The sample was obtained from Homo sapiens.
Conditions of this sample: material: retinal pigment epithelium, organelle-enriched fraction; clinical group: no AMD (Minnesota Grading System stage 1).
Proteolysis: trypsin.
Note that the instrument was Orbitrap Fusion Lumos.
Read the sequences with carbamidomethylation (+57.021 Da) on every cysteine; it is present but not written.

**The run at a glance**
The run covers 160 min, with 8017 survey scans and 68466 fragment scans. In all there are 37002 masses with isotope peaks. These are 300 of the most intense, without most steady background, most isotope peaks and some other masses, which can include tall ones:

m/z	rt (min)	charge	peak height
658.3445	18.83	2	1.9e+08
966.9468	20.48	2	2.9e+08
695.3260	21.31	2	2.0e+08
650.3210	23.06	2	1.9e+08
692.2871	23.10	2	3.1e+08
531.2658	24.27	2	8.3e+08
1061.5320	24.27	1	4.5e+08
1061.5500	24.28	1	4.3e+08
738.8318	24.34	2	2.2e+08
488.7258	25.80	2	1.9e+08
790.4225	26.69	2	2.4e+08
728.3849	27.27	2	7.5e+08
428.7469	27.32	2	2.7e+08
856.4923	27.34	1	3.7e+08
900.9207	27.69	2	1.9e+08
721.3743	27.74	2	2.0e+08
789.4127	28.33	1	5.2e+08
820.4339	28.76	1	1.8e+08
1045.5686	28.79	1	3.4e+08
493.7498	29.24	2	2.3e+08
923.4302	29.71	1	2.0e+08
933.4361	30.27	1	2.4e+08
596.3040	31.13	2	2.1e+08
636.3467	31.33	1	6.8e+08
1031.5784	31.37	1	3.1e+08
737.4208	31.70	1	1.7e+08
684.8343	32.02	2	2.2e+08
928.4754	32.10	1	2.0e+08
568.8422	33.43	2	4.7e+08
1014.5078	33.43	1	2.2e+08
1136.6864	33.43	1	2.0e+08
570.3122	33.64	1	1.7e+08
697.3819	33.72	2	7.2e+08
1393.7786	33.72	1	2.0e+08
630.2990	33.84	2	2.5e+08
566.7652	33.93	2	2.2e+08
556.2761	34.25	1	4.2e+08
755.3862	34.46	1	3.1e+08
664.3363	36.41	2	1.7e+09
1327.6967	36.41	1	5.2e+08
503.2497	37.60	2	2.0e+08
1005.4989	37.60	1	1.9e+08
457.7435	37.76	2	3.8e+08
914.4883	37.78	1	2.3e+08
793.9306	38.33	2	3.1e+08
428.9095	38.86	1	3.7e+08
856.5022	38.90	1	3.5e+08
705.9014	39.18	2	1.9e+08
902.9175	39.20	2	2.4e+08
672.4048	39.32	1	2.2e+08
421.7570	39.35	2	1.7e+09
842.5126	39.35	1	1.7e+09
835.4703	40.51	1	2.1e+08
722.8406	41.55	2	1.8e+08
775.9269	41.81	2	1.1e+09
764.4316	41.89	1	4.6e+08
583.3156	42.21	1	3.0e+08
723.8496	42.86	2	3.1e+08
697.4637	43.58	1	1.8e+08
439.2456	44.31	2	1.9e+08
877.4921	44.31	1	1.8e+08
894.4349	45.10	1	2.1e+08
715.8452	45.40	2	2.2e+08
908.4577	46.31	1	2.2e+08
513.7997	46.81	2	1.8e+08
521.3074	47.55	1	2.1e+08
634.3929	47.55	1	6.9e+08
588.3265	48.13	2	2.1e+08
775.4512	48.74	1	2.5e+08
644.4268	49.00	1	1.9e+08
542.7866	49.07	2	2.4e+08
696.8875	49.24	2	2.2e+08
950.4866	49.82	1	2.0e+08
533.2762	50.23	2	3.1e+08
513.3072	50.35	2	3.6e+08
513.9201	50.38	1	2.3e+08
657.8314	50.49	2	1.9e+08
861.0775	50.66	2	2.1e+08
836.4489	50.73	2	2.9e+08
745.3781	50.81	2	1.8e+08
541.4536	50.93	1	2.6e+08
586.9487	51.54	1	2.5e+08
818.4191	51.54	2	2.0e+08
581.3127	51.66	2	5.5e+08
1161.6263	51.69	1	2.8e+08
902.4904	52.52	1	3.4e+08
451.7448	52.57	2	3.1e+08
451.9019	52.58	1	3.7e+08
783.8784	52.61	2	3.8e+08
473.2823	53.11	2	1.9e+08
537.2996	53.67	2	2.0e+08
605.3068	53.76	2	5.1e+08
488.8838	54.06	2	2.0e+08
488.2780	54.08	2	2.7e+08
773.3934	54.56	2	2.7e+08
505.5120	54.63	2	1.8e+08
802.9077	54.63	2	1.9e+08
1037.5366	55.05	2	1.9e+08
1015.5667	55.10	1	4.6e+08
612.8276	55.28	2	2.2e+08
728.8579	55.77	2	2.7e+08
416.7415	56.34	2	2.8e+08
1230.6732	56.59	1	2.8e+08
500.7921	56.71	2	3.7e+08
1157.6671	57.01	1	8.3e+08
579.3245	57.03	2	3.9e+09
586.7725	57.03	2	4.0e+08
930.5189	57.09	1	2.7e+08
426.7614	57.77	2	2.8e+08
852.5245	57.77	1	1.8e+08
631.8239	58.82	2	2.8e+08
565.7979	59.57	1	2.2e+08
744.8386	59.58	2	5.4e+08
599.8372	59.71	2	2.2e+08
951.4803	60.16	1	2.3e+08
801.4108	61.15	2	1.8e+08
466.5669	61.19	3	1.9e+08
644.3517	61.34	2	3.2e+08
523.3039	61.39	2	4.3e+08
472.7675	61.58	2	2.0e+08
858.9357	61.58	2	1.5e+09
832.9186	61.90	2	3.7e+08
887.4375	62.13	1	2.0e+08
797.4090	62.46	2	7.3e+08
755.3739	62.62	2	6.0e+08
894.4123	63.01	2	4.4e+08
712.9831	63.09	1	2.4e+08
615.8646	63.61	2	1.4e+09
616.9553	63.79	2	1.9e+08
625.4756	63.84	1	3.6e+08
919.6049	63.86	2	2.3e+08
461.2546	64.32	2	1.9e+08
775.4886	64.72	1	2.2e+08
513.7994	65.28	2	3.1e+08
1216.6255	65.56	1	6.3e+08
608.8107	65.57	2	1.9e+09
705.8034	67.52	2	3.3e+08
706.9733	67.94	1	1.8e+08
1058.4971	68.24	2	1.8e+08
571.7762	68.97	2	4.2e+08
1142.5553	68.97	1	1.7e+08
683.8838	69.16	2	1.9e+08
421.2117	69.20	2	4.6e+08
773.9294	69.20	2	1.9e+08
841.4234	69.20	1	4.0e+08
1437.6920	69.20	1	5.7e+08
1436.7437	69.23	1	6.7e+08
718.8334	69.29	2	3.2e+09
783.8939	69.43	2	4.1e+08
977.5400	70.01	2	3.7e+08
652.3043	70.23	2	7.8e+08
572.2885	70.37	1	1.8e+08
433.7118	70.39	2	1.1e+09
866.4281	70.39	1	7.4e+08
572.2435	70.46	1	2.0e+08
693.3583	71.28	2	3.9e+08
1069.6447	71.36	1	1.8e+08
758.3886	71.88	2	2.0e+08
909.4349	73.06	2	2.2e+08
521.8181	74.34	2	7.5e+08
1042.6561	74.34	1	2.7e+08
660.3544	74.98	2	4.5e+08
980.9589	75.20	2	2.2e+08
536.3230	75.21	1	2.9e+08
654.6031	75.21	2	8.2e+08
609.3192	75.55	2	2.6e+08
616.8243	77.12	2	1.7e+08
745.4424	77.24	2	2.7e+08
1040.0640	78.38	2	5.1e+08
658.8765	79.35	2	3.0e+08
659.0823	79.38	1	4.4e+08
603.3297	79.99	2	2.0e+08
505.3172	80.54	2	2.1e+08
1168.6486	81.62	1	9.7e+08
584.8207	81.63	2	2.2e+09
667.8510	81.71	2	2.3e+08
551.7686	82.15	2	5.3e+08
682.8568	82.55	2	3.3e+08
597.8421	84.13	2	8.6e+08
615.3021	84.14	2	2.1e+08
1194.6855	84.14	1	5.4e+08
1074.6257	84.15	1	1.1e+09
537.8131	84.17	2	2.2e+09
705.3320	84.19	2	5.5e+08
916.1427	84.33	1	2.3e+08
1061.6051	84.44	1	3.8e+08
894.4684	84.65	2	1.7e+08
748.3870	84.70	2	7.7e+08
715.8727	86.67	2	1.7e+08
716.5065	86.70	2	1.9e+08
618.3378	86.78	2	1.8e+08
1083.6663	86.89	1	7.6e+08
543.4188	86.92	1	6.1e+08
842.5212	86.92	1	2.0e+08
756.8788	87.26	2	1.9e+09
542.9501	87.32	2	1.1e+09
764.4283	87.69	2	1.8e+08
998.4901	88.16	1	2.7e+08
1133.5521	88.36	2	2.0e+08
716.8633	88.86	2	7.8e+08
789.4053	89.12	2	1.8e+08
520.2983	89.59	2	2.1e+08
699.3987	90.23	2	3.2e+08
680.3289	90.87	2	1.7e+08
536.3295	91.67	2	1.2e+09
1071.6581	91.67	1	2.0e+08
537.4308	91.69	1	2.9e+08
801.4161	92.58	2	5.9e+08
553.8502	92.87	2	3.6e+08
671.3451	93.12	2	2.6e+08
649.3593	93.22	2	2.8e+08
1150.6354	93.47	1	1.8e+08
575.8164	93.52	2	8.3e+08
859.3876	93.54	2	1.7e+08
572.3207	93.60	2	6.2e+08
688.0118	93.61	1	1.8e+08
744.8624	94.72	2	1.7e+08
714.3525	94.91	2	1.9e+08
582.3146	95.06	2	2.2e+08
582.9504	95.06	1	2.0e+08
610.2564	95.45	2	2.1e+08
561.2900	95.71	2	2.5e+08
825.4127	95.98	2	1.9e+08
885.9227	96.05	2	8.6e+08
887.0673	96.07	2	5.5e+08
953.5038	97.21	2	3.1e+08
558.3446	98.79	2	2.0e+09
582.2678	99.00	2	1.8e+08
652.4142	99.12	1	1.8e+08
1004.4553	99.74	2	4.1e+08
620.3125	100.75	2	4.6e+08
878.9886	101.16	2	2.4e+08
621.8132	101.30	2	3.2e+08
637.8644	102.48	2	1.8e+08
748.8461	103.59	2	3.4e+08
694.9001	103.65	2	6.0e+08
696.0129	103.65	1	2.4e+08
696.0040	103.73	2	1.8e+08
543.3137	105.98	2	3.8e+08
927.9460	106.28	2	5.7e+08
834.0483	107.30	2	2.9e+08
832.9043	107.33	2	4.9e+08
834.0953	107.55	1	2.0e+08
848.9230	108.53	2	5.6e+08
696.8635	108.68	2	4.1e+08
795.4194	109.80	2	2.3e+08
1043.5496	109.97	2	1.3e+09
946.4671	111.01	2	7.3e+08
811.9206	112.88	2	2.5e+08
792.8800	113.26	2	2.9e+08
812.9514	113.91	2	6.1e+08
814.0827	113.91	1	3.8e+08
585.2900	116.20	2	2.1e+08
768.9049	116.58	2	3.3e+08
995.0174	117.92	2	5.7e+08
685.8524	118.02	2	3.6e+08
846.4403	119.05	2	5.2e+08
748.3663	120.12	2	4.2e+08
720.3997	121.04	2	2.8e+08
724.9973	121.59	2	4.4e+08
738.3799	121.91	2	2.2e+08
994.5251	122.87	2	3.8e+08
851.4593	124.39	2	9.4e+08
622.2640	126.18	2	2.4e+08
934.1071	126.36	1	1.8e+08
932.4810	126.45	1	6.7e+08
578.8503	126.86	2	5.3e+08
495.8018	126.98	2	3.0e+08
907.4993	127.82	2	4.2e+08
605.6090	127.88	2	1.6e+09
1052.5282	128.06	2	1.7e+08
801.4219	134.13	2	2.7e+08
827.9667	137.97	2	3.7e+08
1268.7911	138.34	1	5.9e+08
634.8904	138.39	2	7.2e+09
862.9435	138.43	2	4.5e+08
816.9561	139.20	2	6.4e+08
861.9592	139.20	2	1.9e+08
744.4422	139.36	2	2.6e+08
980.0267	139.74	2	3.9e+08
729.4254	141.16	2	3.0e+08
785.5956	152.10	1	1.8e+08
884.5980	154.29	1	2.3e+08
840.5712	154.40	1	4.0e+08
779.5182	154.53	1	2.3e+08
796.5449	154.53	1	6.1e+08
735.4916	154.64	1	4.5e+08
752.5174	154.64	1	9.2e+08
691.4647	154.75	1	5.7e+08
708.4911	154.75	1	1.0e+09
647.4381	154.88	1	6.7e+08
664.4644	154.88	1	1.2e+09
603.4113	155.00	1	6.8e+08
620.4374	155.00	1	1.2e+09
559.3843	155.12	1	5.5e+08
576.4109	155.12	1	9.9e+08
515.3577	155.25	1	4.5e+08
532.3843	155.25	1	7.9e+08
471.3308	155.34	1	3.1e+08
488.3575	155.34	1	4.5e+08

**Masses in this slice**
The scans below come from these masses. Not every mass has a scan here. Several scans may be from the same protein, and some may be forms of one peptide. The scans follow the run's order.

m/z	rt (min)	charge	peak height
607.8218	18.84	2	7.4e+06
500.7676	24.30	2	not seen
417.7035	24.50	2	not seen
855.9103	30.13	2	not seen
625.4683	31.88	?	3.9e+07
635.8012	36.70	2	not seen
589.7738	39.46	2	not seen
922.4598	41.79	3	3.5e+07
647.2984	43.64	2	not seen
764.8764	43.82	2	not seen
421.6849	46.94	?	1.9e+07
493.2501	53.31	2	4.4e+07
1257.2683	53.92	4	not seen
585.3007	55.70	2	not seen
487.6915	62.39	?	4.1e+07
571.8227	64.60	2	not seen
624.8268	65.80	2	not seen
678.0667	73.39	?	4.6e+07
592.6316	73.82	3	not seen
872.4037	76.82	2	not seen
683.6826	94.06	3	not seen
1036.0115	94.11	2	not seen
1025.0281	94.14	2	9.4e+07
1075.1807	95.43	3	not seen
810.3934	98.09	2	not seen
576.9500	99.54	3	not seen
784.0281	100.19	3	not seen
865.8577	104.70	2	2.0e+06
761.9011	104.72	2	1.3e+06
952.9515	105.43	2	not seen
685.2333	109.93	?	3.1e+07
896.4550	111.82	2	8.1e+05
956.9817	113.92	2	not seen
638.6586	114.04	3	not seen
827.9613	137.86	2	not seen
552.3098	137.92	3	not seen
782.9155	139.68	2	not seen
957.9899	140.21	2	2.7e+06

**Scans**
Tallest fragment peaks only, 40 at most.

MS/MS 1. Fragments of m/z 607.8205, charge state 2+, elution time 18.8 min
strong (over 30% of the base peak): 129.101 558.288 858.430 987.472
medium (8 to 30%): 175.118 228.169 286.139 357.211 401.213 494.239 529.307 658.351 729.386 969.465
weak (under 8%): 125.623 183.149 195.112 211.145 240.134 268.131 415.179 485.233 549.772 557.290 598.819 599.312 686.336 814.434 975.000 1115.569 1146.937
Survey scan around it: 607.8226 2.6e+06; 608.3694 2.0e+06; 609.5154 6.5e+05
Likeliest peptide: VKEEAEKPER (prob. 0.99)
What each peak is:
m/z 987.47: y8+
m/z 558.29: y9++
m/z 858.43: y7+
m/z 729.39: y6+
m/z 401.21: y3+
m/z 529.31: y4+
m/z 494.24: y8++
m/z 658.35: y5+
m/z 228.17: b2+
m/z 175.12: y1+
m/z 357.21: b3+
m/z 969.47: y8-H2O+
m/z 814.43: b7+
m/z 485.23: y8-H2O++
m/z 557.29: b5+
m/z 549.77: y9-NH3++
m/z 598.82: parent-H2O++
m/z 1115.57: y9+
m/z 686.34: b6+
m/z 599.31: parent-NH3++
m/z 211.15: b2-NH3+

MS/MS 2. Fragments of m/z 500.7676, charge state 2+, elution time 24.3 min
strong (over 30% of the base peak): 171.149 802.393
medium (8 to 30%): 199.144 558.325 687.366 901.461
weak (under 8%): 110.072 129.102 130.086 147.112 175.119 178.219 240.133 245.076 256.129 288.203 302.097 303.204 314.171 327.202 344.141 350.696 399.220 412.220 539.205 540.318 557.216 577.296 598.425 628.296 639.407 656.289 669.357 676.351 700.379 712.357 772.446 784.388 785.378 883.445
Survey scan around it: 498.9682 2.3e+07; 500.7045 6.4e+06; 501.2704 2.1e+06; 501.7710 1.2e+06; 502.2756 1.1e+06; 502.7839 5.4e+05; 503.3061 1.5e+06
Likeliest peptide: VVGESGEPVK (prob. 0.90)
What each peak is:
m/z 802.39: y8+
m/z 171.15: a2+
m/z 901.46: y9+
m/z 199.14: b2+
m/z 129.10: y1-H2O+
m/z 147.11: y1+
m/z 784.39: y8-H2O+
m/z 785.38: y8-NH3+
m/z 130.09: y1-NH3+
m/z 883.45: y9-H2O+

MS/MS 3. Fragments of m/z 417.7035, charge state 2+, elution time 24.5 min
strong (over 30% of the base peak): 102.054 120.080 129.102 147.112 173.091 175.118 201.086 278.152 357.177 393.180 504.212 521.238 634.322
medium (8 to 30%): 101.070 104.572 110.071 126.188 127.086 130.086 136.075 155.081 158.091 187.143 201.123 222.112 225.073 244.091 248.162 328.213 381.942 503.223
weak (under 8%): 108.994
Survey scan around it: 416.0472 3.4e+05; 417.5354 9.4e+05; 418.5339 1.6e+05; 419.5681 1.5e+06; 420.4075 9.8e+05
Likeliest peptide: AEIQDMK (prob. 0.99)
What each peak is:
m/z 173.09: a2+
m/z 634.32: y5+
m/z 129.10: y1-H2O+
m/z 278.15: y2+
m/z 201.09: b2+
m/z 147.11: y1+
m/z 504.21: y4-NH3+
m/z 393.18: y3+
m/z 357.18: int(IQD)
m/z 102.05: immonium E
m/z 521.24: y4+
m/z 503.22: y4-H2O+
m/z 130.09: y1-NH3+
m/z 244.09: int(QD)
m/z 101.07: immonium Q

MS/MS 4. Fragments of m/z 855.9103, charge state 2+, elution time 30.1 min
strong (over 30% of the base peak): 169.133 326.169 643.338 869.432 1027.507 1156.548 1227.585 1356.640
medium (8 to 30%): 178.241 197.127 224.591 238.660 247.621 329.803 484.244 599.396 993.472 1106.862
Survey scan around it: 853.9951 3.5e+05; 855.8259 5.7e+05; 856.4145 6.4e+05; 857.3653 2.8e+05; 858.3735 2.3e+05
Likeliest peptide: ASPVEAEGTPEPGAEAAK (prob. 0.90)
What each peak is:
m/z 869.43: y9+
m/z 643.34: y7+
m/z 1027.51: y11+
m/z 1227.59: y13+
m/z 169.13: int(PV-CO)
m/z 326.17: int(PVE)
m/z 1156.55: y12+
m/z 1356.64: y14+
m/z 484.24: b5+
m/z 197.13: int(PV)

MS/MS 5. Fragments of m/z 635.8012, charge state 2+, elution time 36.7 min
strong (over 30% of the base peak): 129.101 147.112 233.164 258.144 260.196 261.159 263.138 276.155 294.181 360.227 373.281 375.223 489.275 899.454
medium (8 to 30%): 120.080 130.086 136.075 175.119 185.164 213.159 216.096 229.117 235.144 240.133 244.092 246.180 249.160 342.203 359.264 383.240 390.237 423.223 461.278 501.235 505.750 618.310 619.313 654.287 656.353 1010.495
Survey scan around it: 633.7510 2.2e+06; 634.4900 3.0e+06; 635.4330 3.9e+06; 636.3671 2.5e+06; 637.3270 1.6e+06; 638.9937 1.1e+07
Likeliest peptide: NEQGWCIHVK (prob. 0.99)
What each peak is:
m/z 147.11: y1+
m/z 129.10: y1-H2O+
m/z 899.45: y7+
m/z 246.18: y2+
m/z 244.09: b2+
m/z 216.10: a2+
m/z 656.35: y5+
m/z 505.75: y8-NH3++
m/z 130.09: y1-NH3+
m/z 383.24: y3+

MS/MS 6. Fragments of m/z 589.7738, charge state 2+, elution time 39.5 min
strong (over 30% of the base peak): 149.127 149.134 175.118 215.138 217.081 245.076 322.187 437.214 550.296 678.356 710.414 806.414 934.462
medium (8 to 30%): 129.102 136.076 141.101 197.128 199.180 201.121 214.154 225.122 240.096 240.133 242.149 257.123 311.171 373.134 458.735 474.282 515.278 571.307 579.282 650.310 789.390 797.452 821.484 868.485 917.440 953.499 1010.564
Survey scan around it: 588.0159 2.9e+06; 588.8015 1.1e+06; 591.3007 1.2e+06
Likeliest peptide: DEQQQLDFR (prob. 0.99)
What each peak is:
m/z 322.19: y2+
m/z 806.41: y6+
m/z 678.36: y5+
m/z 217.08: a2+
m/z 437.21: y3+
m/z 550.30: y4+
m/z 245.08: b2+
m/z 934.46: y7+
m/z 175.12: y1+
m/z 789.39: y6-NH3+
m/z 373.13: b3+
m/z 917.44: y7-NH3+
m/z 257.12: int(QQ)
m/z 458.74: y7-H2O++
m/z 242.15: int(QL)
m/z 214.15: int(QL-CO)

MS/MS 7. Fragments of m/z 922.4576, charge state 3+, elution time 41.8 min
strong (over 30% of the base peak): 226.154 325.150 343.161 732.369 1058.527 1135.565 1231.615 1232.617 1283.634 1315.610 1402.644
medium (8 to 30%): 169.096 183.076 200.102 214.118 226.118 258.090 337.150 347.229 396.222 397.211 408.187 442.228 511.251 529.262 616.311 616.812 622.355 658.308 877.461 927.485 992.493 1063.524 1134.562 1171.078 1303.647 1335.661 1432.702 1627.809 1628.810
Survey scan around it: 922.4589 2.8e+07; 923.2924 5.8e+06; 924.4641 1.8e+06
Likeliest peptide: QQHNQLKHTWQKANDQFLESQR picked at isotope +1 (prob. 0.45)
What each peak is:
m/z 732.37: y12++
m/z 1058.53: b17-NH3++
m/z 1231.62: b20++
m/z 1283.63: b10-H2O+
m/z 1628.81: b13+
m/z 877.46: b7+
m/z 1335.66: y11+

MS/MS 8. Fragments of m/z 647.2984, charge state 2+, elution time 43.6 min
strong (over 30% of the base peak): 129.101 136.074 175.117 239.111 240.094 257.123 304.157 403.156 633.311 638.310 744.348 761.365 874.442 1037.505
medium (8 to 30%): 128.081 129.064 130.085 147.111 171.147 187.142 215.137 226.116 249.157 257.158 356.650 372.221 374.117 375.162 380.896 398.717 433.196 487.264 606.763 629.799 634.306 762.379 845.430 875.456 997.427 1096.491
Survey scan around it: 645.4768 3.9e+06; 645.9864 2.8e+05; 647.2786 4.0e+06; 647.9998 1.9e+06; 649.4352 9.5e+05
Likeliest peptide: unknown

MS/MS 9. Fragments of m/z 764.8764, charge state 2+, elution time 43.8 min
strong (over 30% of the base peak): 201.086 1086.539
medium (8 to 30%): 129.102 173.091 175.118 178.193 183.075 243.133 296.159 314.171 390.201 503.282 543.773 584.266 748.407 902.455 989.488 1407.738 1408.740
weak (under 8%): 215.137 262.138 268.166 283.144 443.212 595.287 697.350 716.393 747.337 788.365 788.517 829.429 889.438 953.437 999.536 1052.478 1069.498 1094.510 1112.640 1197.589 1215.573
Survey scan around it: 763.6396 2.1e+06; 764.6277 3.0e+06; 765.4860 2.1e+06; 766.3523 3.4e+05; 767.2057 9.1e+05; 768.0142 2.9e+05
Likeliest peptide: EALEPSGENVIQN(deam)K (prob. 0.98)
What each peak is:
m/z 1086.54: y10+
m/z 201.09: b2+
m/z 314.17: b3+
m/z 543.77: y10++
m/z 989.49: y9+
m/z 243.13: int(LE)
m/z 296.16: b3-H2O+
m/z 503.28: y4+
m/z 584.27: int(PSGENV)
m/z 129.10: y1-H2O+
m/z 183.08: b2-H2O+
m/z 173.09: a2+
m/z 902.46: y8+
m/z 390.20: y3+
m/z 716.39: y6+
m/z 215.14: int(LE-CO)
m/z 1215.57: y11+
m/z 443.21: b4+
m/z 262.14: y2+

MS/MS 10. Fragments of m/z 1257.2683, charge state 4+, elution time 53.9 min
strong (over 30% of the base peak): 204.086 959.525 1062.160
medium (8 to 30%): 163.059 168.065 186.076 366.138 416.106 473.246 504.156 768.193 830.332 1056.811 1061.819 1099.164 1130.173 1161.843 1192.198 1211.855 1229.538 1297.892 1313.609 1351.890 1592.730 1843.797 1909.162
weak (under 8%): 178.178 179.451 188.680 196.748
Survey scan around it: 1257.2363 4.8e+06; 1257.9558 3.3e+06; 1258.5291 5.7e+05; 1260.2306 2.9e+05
Likeliest peptide: unidentified

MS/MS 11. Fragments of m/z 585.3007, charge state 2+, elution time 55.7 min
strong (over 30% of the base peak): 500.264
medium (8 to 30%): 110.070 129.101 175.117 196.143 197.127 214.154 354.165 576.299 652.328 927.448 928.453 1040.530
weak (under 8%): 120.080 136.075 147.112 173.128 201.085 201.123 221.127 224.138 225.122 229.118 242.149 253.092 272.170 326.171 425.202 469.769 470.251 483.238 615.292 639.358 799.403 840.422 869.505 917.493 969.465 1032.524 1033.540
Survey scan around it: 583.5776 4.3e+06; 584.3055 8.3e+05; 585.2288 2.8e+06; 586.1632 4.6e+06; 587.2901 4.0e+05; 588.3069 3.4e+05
Likeliest peptide: QIEALDPPMR (prob. 0.99)
What each peak is:
m/z 500.26: y4+
m/z 928.45: y8+
m/z 214.15: a2+
m/z 175.12: y1+
m/z 652.33: b6-H2O+
m/z 354.17: b3-NH3+
m/z 576.30: parent-H2O++
m/z 615.29: y5+
m/z 225.12: b2-NH3+
m/z 425.20: b4-NH3+
m/z 799.40: y7+
m/z 224.14: b2-H2O+
m/z 201.12: int(LD-CO)
m/z 326.17: int(LDP)
m/z 201.09: int(EA)
m/z 229.12: int(LD)
m/z 242.15: b2+
m/z 483.24: y4-NH3+

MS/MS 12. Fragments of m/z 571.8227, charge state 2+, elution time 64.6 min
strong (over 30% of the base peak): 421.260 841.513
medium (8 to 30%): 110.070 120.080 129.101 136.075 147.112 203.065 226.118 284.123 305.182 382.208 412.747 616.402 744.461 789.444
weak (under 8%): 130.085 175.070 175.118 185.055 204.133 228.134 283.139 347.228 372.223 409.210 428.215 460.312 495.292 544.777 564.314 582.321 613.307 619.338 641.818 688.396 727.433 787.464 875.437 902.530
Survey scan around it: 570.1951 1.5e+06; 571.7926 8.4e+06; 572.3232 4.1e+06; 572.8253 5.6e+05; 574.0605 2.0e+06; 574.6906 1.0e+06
Likeliest peptide: DSVPQGVISLK (prob. 0.99)
What each peak is:
m/z 841.51: y8+
m/z 421.26: y8++
m/z 616.40: y6+
m/z 284.12: b3-H2O+
m/z 129.10: y1-H2O+
m/z 203.07: b2+
m/z 226.12: int(PQ)
m/z 147.11: y1+
m/z 744.46: y7+
m/z 382.21: int(VPQG)
m/z 412.75: y8-NH3++
m/z 495.29: int(PQGVI)
m/z 460.31: y4+
m/z 727.43: y7-NH3+
m/z 175.07: a2+
m/z 347.23: y3+
m/z 130.09: y1-NH3+
m/z 185.06: b2-H2O+
m/z 283.14: int(PQG)
m/z 582.32: int(PQGVIS)
Likely also present: KFEEPRPGFHGVLGINSITGK, 4+, precursor 571.56. Ions: y2+ 204.13, y3+ 305.18, y6+ 619.34, y8+ 789.44, y9+ 902.53

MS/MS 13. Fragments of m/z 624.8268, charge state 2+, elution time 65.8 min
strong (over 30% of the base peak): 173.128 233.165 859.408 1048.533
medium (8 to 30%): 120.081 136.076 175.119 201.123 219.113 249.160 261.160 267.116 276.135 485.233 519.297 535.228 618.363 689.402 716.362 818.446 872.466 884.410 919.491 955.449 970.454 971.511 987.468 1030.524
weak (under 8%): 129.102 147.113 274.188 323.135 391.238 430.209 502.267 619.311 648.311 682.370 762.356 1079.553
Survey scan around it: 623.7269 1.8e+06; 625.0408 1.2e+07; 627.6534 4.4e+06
Likeliest peptide: TVETEAVQMLK (prob. 0.99)
What each peak is:
m/z 173.13: a2+
m/z 1048.53: y9+
m/z 201.12: b2+
m/z 919.49: y8+
m/z 689.40: y6+
m/z 818.45: y7+
m/z 519.30: y4+
m/z 618.36: y5+
m/z 1030.52: y9-H2O+
m/z 147.11: y1+
m/z 129.10: y1-H2O+
m/z 430.21: int(AVQM)
m/z 502.27: y4-NH3+
m/z 391.24: y3+
Likely also present: LFQPNLNMDR, 2+, precursor 624.31. Ions: y1+ 175.12, b2+ 261.16, y4+ 535.23, y5+ 648.31, y6+ 762.36, y7+ 859.41, y8+ 987.47

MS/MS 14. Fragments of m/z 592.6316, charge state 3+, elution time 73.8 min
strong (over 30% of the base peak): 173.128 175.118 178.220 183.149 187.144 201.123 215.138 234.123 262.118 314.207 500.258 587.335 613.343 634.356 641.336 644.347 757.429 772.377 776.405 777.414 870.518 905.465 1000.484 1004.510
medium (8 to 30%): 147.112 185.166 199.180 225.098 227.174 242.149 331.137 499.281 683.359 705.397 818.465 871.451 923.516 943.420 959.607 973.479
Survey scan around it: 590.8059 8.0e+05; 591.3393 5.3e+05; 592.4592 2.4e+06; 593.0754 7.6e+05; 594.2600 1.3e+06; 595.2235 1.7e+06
Likeliest peptide: RAGLNEMVEYITHSR (prob. 0.99)
What each peak is:
m/z 905.47: y7+
m/z 641.34: b6+
m/z 772.38: b7+
m/z 613.34: y5+
m/z 500.26: y4+
m/z 1000.48: b9+
m/z 776.41: y6+
m/z 175.12: y1+
m/z 1004.51: y8+
m/z 242.15: int(AGL)
m/z 871.45: b8+

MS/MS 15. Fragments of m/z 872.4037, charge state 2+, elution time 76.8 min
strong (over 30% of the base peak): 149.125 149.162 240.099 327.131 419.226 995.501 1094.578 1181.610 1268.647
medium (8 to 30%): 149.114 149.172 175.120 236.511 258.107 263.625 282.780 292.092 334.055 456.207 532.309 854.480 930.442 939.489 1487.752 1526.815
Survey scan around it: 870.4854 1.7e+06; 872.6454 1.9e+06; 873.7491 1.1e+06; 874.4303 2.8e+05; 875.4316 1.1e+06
Likeliest peptide: EQSMSSVGFCVINSAK (prob. 0.90)
What each peak is:
m/z 995.50: y9+
m/z 327.13: b3-H2O+
m/z 1268.65: y12+
m/z 240.10: b2-H2O+
m/z 419.23: y4+
m/z 1181.61: y11+
m/z 1094.58: y10+
m/z 532.31: y5+
m/z 258.11: b2+

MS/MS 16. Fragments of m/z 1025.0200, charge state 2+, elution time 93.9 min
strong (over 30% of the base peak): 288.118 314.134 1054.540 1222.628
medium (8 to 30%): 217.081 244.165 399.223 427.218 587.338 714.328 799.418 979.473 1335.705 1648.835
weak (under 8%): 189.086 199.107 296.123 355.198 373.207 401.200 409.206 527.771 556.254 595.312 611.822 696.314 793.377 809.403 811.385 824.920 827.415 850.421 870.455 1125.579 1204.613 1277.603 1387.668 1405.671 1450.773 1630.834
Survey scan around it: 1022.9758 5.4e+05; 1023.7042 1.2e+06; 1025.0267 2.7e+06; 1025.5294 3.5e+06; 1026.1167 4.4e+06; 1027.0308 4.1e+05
Likeliest peptide: SEALPTDLPAPSAPDLTEPK (prob. 0.99)
What each peak is:
m/z 1222.63: y12+
m/z 288.12: b3+
m/z 1054.54: y10+
m/z 314.13: int(PTD)
m/z 799.42: y7+
m/z 1648.84: y16+
m/z 217.08: b2+
m/z 427.22: int(LPTD)
m/z 1335.71: y13+
m/z 244.17: y2+
m/z 587.34: y5+
m/z 714.33: b7+
m/z 824.92: y16++
m/z 870.46: y8+
m/z 1125.58: y11+
m/z 401.20: b4+
m/z 373.21: y3+
m/z 296.12: int(PTD-H2O)
m/z 696.31: b7-H2O+
m/z 827.42: b8+
m/z 199.11: int(PT)
m/z 189.09: a2+
m/z 809.40: b8-H2O+
m/z 527.77: y10++
m/z 355.20: y3-H2O+
m/z 1630.83: y16-H2O+
m/z 1204.61: y12-H2O+
m/z 611.82: y12++

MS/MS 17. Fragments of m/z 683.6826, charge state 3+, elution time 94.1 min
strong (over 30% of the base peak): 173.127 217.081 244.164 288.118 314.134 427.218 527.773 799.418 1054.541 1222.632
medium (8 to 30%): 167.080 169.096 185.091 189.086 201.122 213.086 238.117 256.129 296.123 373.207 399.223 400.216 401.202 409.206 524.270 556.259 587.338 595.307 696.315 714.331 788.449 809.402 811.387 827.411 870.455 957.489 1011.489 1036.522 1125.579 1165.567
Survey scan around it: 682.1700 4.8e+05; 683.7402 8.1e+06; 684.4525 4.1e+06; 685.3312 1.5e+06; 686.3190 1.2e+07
Same neutral mass as scan 16, in a different charge state and at about the same time. Shared peaks include scan 16's y3+, y5+, y7+, y8+, y10+, y10++, y11+ and y12+.
Likeliest peptide: SEALPTDLPAPSAPDLTEPK (prob. 0.99)
What each peak is:
m/z 288.12: b3+
m/z 1054.54: y10+
m/z 799.42: y7+
m/z 314.13: int(PTD)
m/z 217.08: b2+
m/z 1222.63: y12+
m/z 427.22: y8-NH3++
m/z 527.77: y10++
m/z 244.16: y2+
m/z 957.49: y9+
m/z 189.09: a2+
m/z 714.33: b7+
m/z 870.46: y8+
m/z 827.41: b8+
m/z 238.12: int(APS-H2O)
m/z 595.31: int(PTDLPA)
m/z 1125.58: y11+
m/z 296.12: int(PTD-H2O)
m/z 587.34: y5+
m/z 401.20: b4+
m/z 556.26: int(PDLTE)
m/z 400.22: y7++
m/z 167.08: int(PS-H2O)
m/z 373.21: y3+
m/z 213.09: int(PD)
m/z 185.09: int(PS)
m/z 696.32: b7-H2O+
m/z 256.13: int(APS)
m/z 1036.52: y10-H2O+
m/z 524.27: int(PTDLP)
m/z 809.40: b8-H2O+
m/z 169.10: int(PA)

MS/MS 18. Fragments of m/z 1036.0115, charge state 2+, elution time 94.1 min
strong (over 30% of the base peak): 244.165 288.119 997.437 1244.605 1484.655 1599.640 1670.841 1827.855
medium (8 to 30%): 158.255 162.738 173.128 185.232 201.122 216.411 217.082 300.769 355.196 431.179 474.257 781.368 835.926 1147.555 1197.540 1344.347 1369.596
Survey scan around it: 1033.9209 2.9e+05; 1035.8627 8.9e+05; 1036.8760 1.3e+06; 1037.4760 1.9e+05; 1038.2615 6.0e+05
Likeliest peptide: SEALPTDLPAPSAPDLTEPK plus a sodium ion in place of a proton (+21.982 Da), site not determined (prob. 0.40)
What each peak is:
m/z 244.17: y2+
m/z 288.12: b3+
m/z 1244.61: y12+
m/z 1670.84: y16+
m/z 1827.86: b18+
m/z 835.93: y16++
m/z 217.08: b2+
m/z 355.20: y3-H2O+
m/z 1147.56: y11+
m/z 474.26: y4+

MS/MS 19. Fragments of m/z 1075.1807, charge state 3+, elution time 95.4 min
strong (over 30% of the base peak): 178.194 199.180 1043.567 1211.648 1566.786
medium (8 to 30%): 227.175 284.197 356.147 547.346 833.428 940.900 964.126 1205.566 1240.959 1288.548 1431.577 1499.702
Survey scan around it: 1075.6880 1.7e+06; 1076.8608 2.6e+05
Likeliest peptide: LLGSSEDLSSDSESHLPEEPAPLSPQQAFR (prob. 0.60)
What each peak is:
m/z 1566.79: y14+
m/z 1043.57: y9+
m/z 1211.65: y11+
m/z 199.18: a2+
m/z 833.43: y7+
m/z 284.20: b3+
m/z 356.15: int(PEE)
m/z 227.18: b2+

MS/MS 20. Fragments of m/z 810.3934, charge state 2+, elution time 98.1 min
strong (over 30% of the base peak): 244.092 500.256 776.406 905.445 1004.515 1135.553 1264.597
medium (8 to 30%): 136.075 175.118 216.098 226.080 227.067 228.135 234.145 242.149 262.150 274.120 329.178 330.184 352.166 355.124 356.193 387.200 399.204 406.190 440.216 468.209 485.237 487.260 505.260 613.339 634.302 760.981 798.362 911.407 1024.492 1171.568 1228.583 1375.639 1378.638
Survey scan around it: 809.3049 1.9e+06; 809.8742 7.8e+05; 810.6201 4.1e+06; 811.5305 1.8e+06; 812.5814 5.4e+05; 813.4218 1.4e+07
Compared with scan 14, this peptide measures about 156.10 Da lighter. Shared peaks include scan 14's y1+, y4+, y5+, y6+, y7+ and y8+. Shifted by that mass: that scan's b6+ to 485.24 (b5+ here).
Likeliest peptide: AGLNEMVEYITHSR (prob. 0.99)
What each peak is:
m/z 1004.52: y8+
m/z 905.45: y7+
m/z 1135.55: y9+
m/z 500.26: y4+
m/z 776.41: y6+
m/z 1264.60: y10+
m/z 1378.64: y11+
m/z 613.34: y5+
m/z 242.15: b3+
m/z 262.15: y2+
m/z 175.12: y1+
m/z 485.24: b5+
m/z 468.21: b5-NH3+
m/z 228.14: int(LN)
m/z 136.08: immonium Y
m/z 356.19: b4+
Likely also present: DQFGFINYEVGDSK, 2+, precursor 809.87. Ions: y2+ 234.15, b2+ 244.09, y4+ 406.19, y5+ 505.26, y6+ 634.30, y8+ 911.41, y9+ 1024.49, y10+ 1171.57, y11+ 1228.58

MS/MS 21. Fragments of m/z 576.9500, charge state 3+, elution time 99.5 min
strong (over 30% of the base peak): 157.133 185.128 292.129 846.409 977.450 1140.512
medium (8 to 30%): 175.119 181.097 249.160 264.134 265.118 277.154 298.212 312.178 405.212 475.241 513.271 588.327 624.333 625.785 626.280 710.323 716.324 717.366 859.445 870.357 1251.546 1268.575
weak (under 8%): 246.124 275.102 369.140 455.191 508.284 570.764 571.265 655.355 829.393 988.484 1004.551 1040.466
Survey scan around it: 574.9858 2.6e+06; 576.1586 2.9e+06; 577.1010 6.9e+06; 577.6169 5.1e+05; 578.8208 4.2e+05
Likeliest peptide: AIIYQYMEEIYHR (prob. 0.99)
What each peak is:
m/z 157.13: a2+
m/z 1140.51: y8+
m/z 977.45: y7+
m/z 846.41: y6+
m/z 292.13: int(YQ)
m/z 185.13: b2+
m/z 717.37: y5+
m/z 626.28: y9-NH3++
m/z 249.16: int(IY-CO)
m/z 475.24: y3+
m/z 175.12: y1+
m/z 405.21: int(IYQ)
m/z 625.79: y9-H2O++
m/z 1268.58: y9+
m/z 312.18: y2+
m/z 588.33: y4+
m/z 716.32: y10++
m/z 277.15: int(IY)
m/z 1251.55: y9-NH3+
m/z 264.13: int(YQ-CO)
m/z 298.21: b3+
m/z 571.27: y8++ iso1
m/z 455.19: int(YQY)
m/z 570.76: y8++

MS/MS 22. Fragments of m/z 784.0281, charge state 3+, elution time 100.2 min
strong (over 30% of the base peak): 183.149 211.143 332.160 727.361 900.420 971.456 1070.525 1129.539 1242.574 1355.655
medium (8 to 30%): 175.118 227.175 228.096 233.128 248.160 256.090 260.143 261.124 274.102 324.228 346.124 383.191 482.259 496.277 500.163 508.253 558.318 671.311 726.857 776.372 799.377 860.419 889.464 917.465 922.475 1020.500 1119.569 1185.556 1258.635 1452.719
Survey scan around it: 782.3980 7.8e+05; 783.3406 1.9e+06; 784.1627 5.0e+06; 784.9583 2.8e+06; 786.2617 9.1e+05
Likeliest peptide: N(deam)GTEDLPYAMKPIDYYTETK (prob. 0.55)
What each peak is:
m/z 1129.54: y9+
m/z 860.42: y14++
m/z 248.16: y2+
m/z 274.10: b3+
m/z 500.16: b5-H2O+
m/z 256.09: b3-H2O+

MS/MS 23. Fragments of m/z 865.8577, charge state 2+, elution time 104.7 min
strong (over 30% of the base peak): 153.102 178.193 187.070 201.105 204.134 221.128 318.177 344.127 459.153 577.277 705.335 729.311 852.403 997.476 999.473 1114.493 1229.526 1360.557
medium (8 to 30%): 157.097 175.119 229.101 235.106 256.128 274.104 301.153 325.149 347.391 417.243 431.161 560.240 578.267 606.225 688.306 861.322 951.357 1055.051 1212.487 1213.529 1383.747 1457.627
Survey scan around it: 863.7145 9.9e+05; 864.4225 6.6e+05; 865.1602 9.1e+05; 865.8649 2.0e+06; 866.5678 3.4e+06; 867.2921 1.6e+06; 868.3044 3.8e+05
Likeliest peptide: ADSPMDDFFQCVNGK (prob. 0.99)
What each peak is:
m/z 318.18: y3+
m/z 577.28: y5+
m/z 852.40: y7+
m/z 1229.53: y10+
m/z 1114.49: y9+
m/z 201.11: int(PM-CO)
m/z 344.13: int(PMD)
m/z 999.47: y8+
m/z 459.15: int(PMDD)
m/z 1360.56: y11+
m/z 204.13: y2+
m/z 705.34: y6+
m/z 729.31: y12++
m/z 187.07: b2+
m/z 1457.63: y12+
m/z 688.31: y6-NH3+
m/z 417.24: y4+
m/z 1212.49: y10-NH3+
m/z 606.23: int(PMDDF)
m/z 301.15: y3-NH3+
m/z 560.24: y5-NH3+
m/z 274.10: b3+
m/z 431.16: int(DSPM)
m/z 229.10: int(PM)

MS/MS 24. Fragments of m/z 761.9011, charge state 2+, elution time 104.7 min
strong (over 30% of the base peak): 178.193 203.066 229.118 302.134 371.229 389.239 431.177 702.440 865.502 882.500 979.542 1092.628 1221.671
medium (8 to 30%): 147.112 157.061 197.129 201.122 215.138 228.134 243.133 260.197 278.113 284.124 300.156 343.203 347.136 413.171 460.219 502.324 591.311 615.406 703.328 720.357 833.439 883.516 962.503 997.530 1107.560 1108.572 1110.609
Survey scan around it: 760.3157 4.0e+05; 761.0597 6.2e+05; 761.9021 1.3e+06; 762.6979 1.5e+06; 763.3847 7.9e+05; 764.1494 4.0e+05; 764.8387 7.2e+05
Likeliest peptide: SDVEINYSLIEIK (prob. 0.99)
What each peak is:
m/z 979.54: y8+
m/z 302.13: b3+
m/z 1092.63: y9+
m/z 229.12: int(VE)
m/z 431.18: b4+
m/z 1221.67: y10+
m/z 203.07: b2+
m/z 702.44: y6+
m/z 865.50: y7+
m/z 371.23: y3-H2O+
m/z 389.24: y3+
m/z 502.32: y4+
m/z 147.11: y1+
m/z 201.12: int(SL)
m/z 260.20: y2+
m/z 228.13: int(IN)
m/z 278.11: int(NY)
m/z 215.14: int(EI-CO)
m/z 243.13: int(EI)
m/z 615.41: y5+
m/z 413.17: b4-H2O+
m/z 284.12: b3-H2O+

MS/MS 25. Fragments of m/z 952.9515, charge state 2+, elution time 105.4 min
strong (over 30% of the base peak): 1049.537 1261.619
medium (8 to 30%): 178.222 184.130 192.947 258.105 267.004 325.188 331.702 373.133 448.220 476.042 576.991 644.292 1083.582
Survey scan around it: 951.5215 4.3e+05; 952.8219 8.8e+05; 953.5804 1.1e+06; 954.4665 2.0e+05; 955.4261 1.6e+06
Likeliest peptide: ASDEQIPDPWSQYLQK (prob. 0.60)
What each peak is:
m/z 1261.62: y10+
m/z 1049.54: y8+
m/z 373.13: int(DEQ)
m/z 644.29: b6+

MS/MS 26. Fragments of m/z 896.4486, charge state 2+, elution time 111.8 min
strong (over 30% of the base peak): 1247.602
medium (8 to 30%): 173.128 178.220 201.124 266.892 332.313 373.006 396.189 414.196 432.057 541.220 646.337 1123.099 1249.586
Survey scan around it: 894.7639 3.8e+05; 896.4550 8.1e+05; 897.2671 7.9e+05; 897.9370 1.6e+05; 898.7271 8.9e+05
Likeliest peptide: SLSSGIPDEFICPITR (prob. 0.60)
What each peak is:
m/z 1247.60: y10+
m/z 646.34: y5+
m/z 414.20: b5-H2O+
m/z 201.12: b2+
m/z 173.13: a2+

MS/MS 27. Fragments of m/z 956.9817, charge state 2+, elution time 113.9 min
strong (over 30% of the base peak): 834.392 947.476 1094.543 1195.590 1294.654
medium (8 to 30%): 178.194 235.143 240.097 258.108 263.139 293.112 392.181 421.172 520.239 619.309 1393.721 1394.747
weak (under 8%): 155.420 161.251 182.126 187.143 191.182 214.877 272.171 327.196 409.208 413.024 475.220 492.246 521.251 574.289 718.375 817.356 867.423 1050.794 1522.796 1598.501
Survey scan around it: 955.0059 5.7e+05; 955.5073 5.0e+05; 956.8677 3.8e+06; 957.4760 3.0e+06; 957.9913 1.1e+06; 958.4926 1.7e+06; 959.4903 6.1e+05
Likeliest peptide: VYEQVVTFLPAYACPR (prob. 0.99)
What each peak is:
m/z 834.39: y7+
m/z 1195.59: y10+
m/z 1294.65: y11+
m/z 1094.54: y9+
m/z 947.48: y8+
m/z 520.24: b4+
m/z 235.14: a2+
m/z 1393.72: y12+
m/z 263.14: b2+
m/z 258.11: int(EQ)
m/z 421.17: int(YEQ)
m/z 619.31: b5+
m/z 293.11: int(YE)
m/z 240.10: int(EQ-H2O)
m/z 392.18: b3+
m/z 492.25: a4+
m/z 718.38: b6+
m/z 272.17: y2+

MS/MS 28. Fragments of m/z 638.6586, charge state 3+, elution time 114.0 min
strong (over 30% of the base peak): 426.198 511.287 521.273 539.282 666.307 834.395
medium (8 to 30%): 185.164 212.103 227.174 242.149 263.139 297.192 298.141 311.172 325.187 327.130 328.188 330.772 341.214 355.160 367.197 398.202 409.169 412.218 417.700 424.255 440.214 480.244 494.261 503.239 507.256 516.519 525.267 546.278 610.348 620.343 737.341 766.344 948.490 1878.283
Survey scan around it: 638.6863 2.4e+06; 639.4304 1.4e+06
Likeliest peptide: VYEQVVTFLPAYACPR picked at isotope +1 (prob. 0.90)
What each peak is:
m/z 834.40: y7+
m/z 666.31: y5+
m/z 737.34: y6+
m/z 417.70: y7++
m/z 503.24: y4+
m/z 948.49: b8-H2O+
m/z 263.14: b2+

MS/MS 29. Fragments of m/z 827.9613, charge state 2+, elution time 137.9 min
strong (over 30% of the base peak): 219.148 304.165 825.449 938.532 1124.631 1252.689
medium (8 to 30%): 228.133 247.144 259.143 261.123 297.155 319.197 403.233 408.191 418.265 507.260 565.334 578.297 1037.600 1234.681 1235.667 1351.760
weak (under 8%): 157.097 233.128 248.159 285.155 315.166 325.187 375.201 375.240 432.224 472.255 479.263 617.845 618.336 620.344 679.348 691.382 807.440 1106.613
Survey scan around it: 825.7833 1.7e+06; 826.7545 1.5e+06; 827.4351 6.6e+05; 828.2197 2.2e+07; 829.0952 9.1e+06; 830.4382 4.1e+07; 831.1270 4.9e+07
Likeliest peptide: GVFVQSVLPYFVATK (prob. 0.99)
What each peak is:
m/z 825.45: y7+
m/z 304.17: b3+
m/z 938.53: y8+
m/z 1124.63: y10+
m/z 1252.69: y11+
m/z 219.15: int(VF-CO)
m/z 1235.67: y11-NH3+
m/z 1037.60: y9+
m/z 408.19: int(PYF)
m/z 507.26: int(PYFV)
m/z 418.27: y4+
m/z 319.20: y3+
m/z 578.30: int(PYFVA)
m/z 403.23: b4+
m/z 565.33: y5+
m/z 247.14: int(VF)
m/z 1351.76: y12+
m/z 261.12: int(PY)
m/z 1234.68: y11-H2O+
m/z 228.13: int(VQ)
m/z 297.16: int(VQS-H2O)
m/z 375.24: a4+
m/z 315.17: int(VQS)
m/z 807.44: y7-H2O+
m/z 375.20: int(FVQ)
m/z 157.10: b2+
m/z 617.85: y11-H2O++
m/z 248.16: y2+
m/z 679.35: int(PYFVAT)
m/z 233.13: int(PY-CO)
m/z 1106.61: y10-H2O+

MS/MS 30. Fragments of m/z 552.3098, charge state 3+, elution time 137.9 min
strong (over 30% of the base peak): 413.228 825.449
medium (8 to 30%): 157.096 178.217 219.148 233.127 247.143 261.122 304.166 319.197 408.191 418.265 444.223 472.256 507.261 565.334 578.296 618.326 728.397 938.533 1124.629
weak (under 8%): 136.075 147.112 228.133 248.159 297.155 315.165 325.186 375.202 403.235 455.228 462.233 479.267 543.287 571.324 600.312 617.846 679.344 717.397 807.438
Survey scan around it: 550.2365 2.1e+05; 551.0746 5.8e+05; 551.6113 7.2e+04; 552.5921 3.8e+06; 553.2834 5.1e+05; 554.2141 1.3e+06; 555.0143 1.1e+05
Same neutral mass as scan 29, at another charge and at about the same time. The peaks in common include that scan's b4+, y2+, y3+, y4+, y5+, y7+, y8+ and y10+.
Likeliest peptide: GVFVQSVLPYFVATK (prob. 0.99)
What each peak is:
m/z 825.45: y7+
m/z 413.23: y7++
m/z 565.33: y5+
m/z 728.40: y6+
m/z 408.19: int(PYF)
m/z 938.53: y8+
m/z 219.15: int(VF-CO)
m/z 233.13: int(PY-CO)
m/z 618.33: b6+
m/z 261.12: int(PY)
m/z 304.17: b3+
m/z 418.27: y4+
m/z 507.26: int(PYFV)
m/z 319.20: y3+
m/z 1124.63: y10+
m/z 247.14: int(VF)
m/z 157.10: b2+
m/z 578.30: int(PYFVA)
m/z 297.16: int(VQS-H2O)
m/z 375.20: int(FVQ)
m/z 807.44: y7-H2O+
m/z 403.24: b4+
m/z 248.16: y2+
m/z 679.34: int(PYFVAT)
m/z 462.23: int(FVQS)
m/z 147.11: y1+
m/z 600.31: b6-H2O+
m/z 617.85: y11-H2O++
m/z 136.08: immonium Y
m/z 228.13: int(VQ)
m/z 717.40: b7+
m/z 315.17: int(VQS)

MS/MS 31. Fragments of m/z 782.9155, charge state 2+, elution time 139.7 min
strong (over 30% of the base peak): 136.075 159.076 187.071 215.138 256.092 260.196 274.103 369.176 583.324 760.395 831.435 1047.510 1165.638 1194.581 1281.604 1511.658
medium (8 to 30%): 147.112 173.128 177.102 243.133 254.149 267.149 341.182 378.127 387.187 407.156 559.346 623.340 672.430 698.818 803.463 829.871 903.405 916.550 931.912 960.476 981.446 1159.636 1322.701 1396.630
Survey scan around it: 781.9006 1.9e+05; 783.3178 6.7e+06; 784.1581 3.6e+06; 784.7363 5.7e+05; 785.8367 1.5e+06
Likeliest peptide: ELYDQIMLGEIKL (prob. 0.99)
What each peak is:
m/z 215.14: a2+
m/z 136.08: immonium Y
m/z 260.20: y2+
m/z 803.46: y7+
m/z 1159.64: y10+
m/z 559.35: y5+
m/z 1322.70: y11+
m/z 672.43: y6+
m/z 243.13: b2+
m/z 916.55: y8+
m/z 407.16: int(YDQ)
Likely also present: DASIVGFFDDSFSEAHSEFLK, 3+, precursor 783.36. Ions: y1+ 147.11, b2+ 187.07, b3+ 274.10, b4+ 387.19, y5+ 623.34, y6+ 760.40, y7+ 831.44, y8+ 960.48, y9+ 1047.51, y10+ 1194.58, y11+ 1281.60, y12+ 1396.63, y13+ 1511.66

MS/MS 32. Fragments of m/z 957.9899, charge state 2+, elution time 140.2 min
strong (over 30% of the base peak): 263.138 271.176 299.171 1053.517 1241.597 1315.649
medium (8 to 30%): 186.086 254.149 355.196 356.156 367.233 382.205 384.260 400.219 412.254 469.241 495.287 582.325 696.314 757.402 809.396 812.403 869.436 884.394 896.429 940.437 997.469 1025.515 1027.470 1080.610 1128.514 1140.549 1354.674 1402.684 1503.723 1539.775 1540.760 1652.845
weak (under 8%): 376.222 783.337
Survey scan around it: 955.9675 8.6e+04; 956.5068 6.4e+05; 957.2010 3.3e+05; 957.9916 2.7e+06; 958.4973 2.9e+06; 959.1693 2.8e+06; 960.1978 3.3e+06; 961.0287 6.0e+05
Likeliest peptide: GGALLTSPSGPGYHIMLPF (prob. 0.90)
What each peak is:
m/z 263.14: y2+
m/z 299.17: b4+
m/z 271.18: a4+
m/z 1315.65: y12+
m/z 1503.72: y14+
m/z 186.09: b3+
m/z 1402.68: y13+
m/z 384.26: a5+
m/z 1652.85: b17+
m/z 495.29: b6-H2O+
m/z 1539.78: b16+
m/z 582.33: b7-H2O+
m/z 412.25: b5+
m/z 757.40: y6+
m/z 376.22: y3+

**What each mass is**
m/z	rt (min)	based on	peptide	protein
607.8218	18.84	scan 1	VKEEAEKPER	PRKCSH
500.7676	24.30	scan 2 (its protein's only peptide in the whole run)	VVGESGEPVK	IKZF4 (rests on one peptide)
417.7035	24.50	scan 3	AEIQDMK	GET1
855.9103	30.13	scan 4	ASPVEAEGTPEPGAEAAK	PITPNM1
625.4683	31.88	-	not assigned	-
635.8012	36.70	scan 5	NEQGWCIHVK	SLC27A6
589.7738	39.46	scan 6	DEQQQLDFR	PTK7
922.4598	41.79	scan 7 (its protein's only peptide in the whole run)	QQHNQLKHTWQKANDQFLESQR picked at isotope +1 (only a guess)	RABEP1, if the peptide is right (rests on one peptide)
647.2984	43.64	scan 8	not assigned	-
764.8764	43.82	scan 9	EALEPSGENVIQN(deam)K	ERLIN1
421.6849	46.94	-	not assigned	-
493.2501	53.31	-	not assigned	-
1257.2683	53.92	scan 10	not assigned	-
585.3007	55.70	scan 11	QIEALDPPMR	TRAFD1
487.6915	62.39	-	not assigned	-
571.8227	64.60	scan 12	DSVPQGVISLK	SLC27A6
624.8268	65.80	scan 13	TVETEAVQMLK	PPP2R5D
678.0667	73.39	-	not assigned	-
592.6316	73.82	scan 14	RAGLNEMVEYITHSR	PPP2R5D
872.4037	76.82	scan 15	EQSMSSVGFCVINSAK	GDAP2
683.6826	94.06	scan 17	SEALPTDLPAPSAPDLTEPK	PRKCSH
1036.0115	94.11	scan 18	SEALPTDLPAPSAPDLTEPK and a sodium ion in place of a proton (+21.982 Da), position not fixed by the fragments (only a guess)	PRKCSH, if the peptide is right
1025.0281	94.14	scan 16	SEALPTDLPAPSAPDLTEPK	PRKCSH
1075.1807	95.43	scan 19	LLGSSEDLSSDSESHLPEEPAPLSPQQAFR (uncertain)	TBC1D1, if the peptide is right
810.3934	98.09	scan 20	AGLNEMVEYITHSR	PPP2R5D
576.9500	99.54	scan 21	AIIYQYMEEIYHR	FDFT1
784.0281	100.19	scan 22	N(deam)GTEDLPYAMKPIDYYTETK (uncertain)	NSDHL, if the peptide is right
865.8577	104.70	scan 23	ADSPMDDFFQCVNGK	CFI
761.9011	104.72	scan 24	SDVEINYSLIEIK	NOMO2 (or a close relative)
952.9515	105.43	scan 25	ASDEQIPDPWSQYLQK (uncertain)	TRAPPC8, if the peptide is right
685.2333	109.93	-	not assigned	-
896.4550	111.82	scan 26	SLSSGIPDEFICPITR (uncertain)	WDSUB1, if the peptide is right
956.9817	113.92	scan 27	VYEQVVTFLPAYACPR	SLC27A6
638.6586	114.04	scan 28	VYEQVVTFLPAYACPR picked at isotope +1	SLC27A6
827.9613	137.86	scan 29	GVFVQSVLPYFVATK	HSD17B12
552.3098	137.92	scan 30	GVFVQSVLPYFVATK	HSD17B12
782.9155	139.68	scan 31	ELYDQIMLGEIKL	SLC27A6
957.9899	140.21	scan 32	GGALLTSPSGPGYHIMLPF	ERLIN1

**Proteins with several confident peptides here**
- Scans 1, 16 and 17: 2 peptides of Glucosidase 2 subunit beta (PRKCSH, P14314). These scans cover residues 179-188 and 282-301 of its 528 residues. Scan 18 may belong here too.
- Scans 5, 12, 27, 28 and 31: 4 peptides of Long-chain fatty acid transport protein 6 (SLC27A6, Q9Y2P4). These scans cover residues 184-194, 408-417, 541-556 and 607-619 of its 619 residues.
- Scans 9 and 32: 2 peptides of Erlin-1 (ERLIN1, O75477). These scans cover residues 39-57 and 331-344 of its 348 residues.
- Scans 13, 14 and 20: 3 peptides of Serine/threonine-protein phosphatase 2A 56 kDa regulatory subunit delta isoform (PPP2R5D, Q14738). These scans cover residues 146-160 and 550-560 of its 602 residues.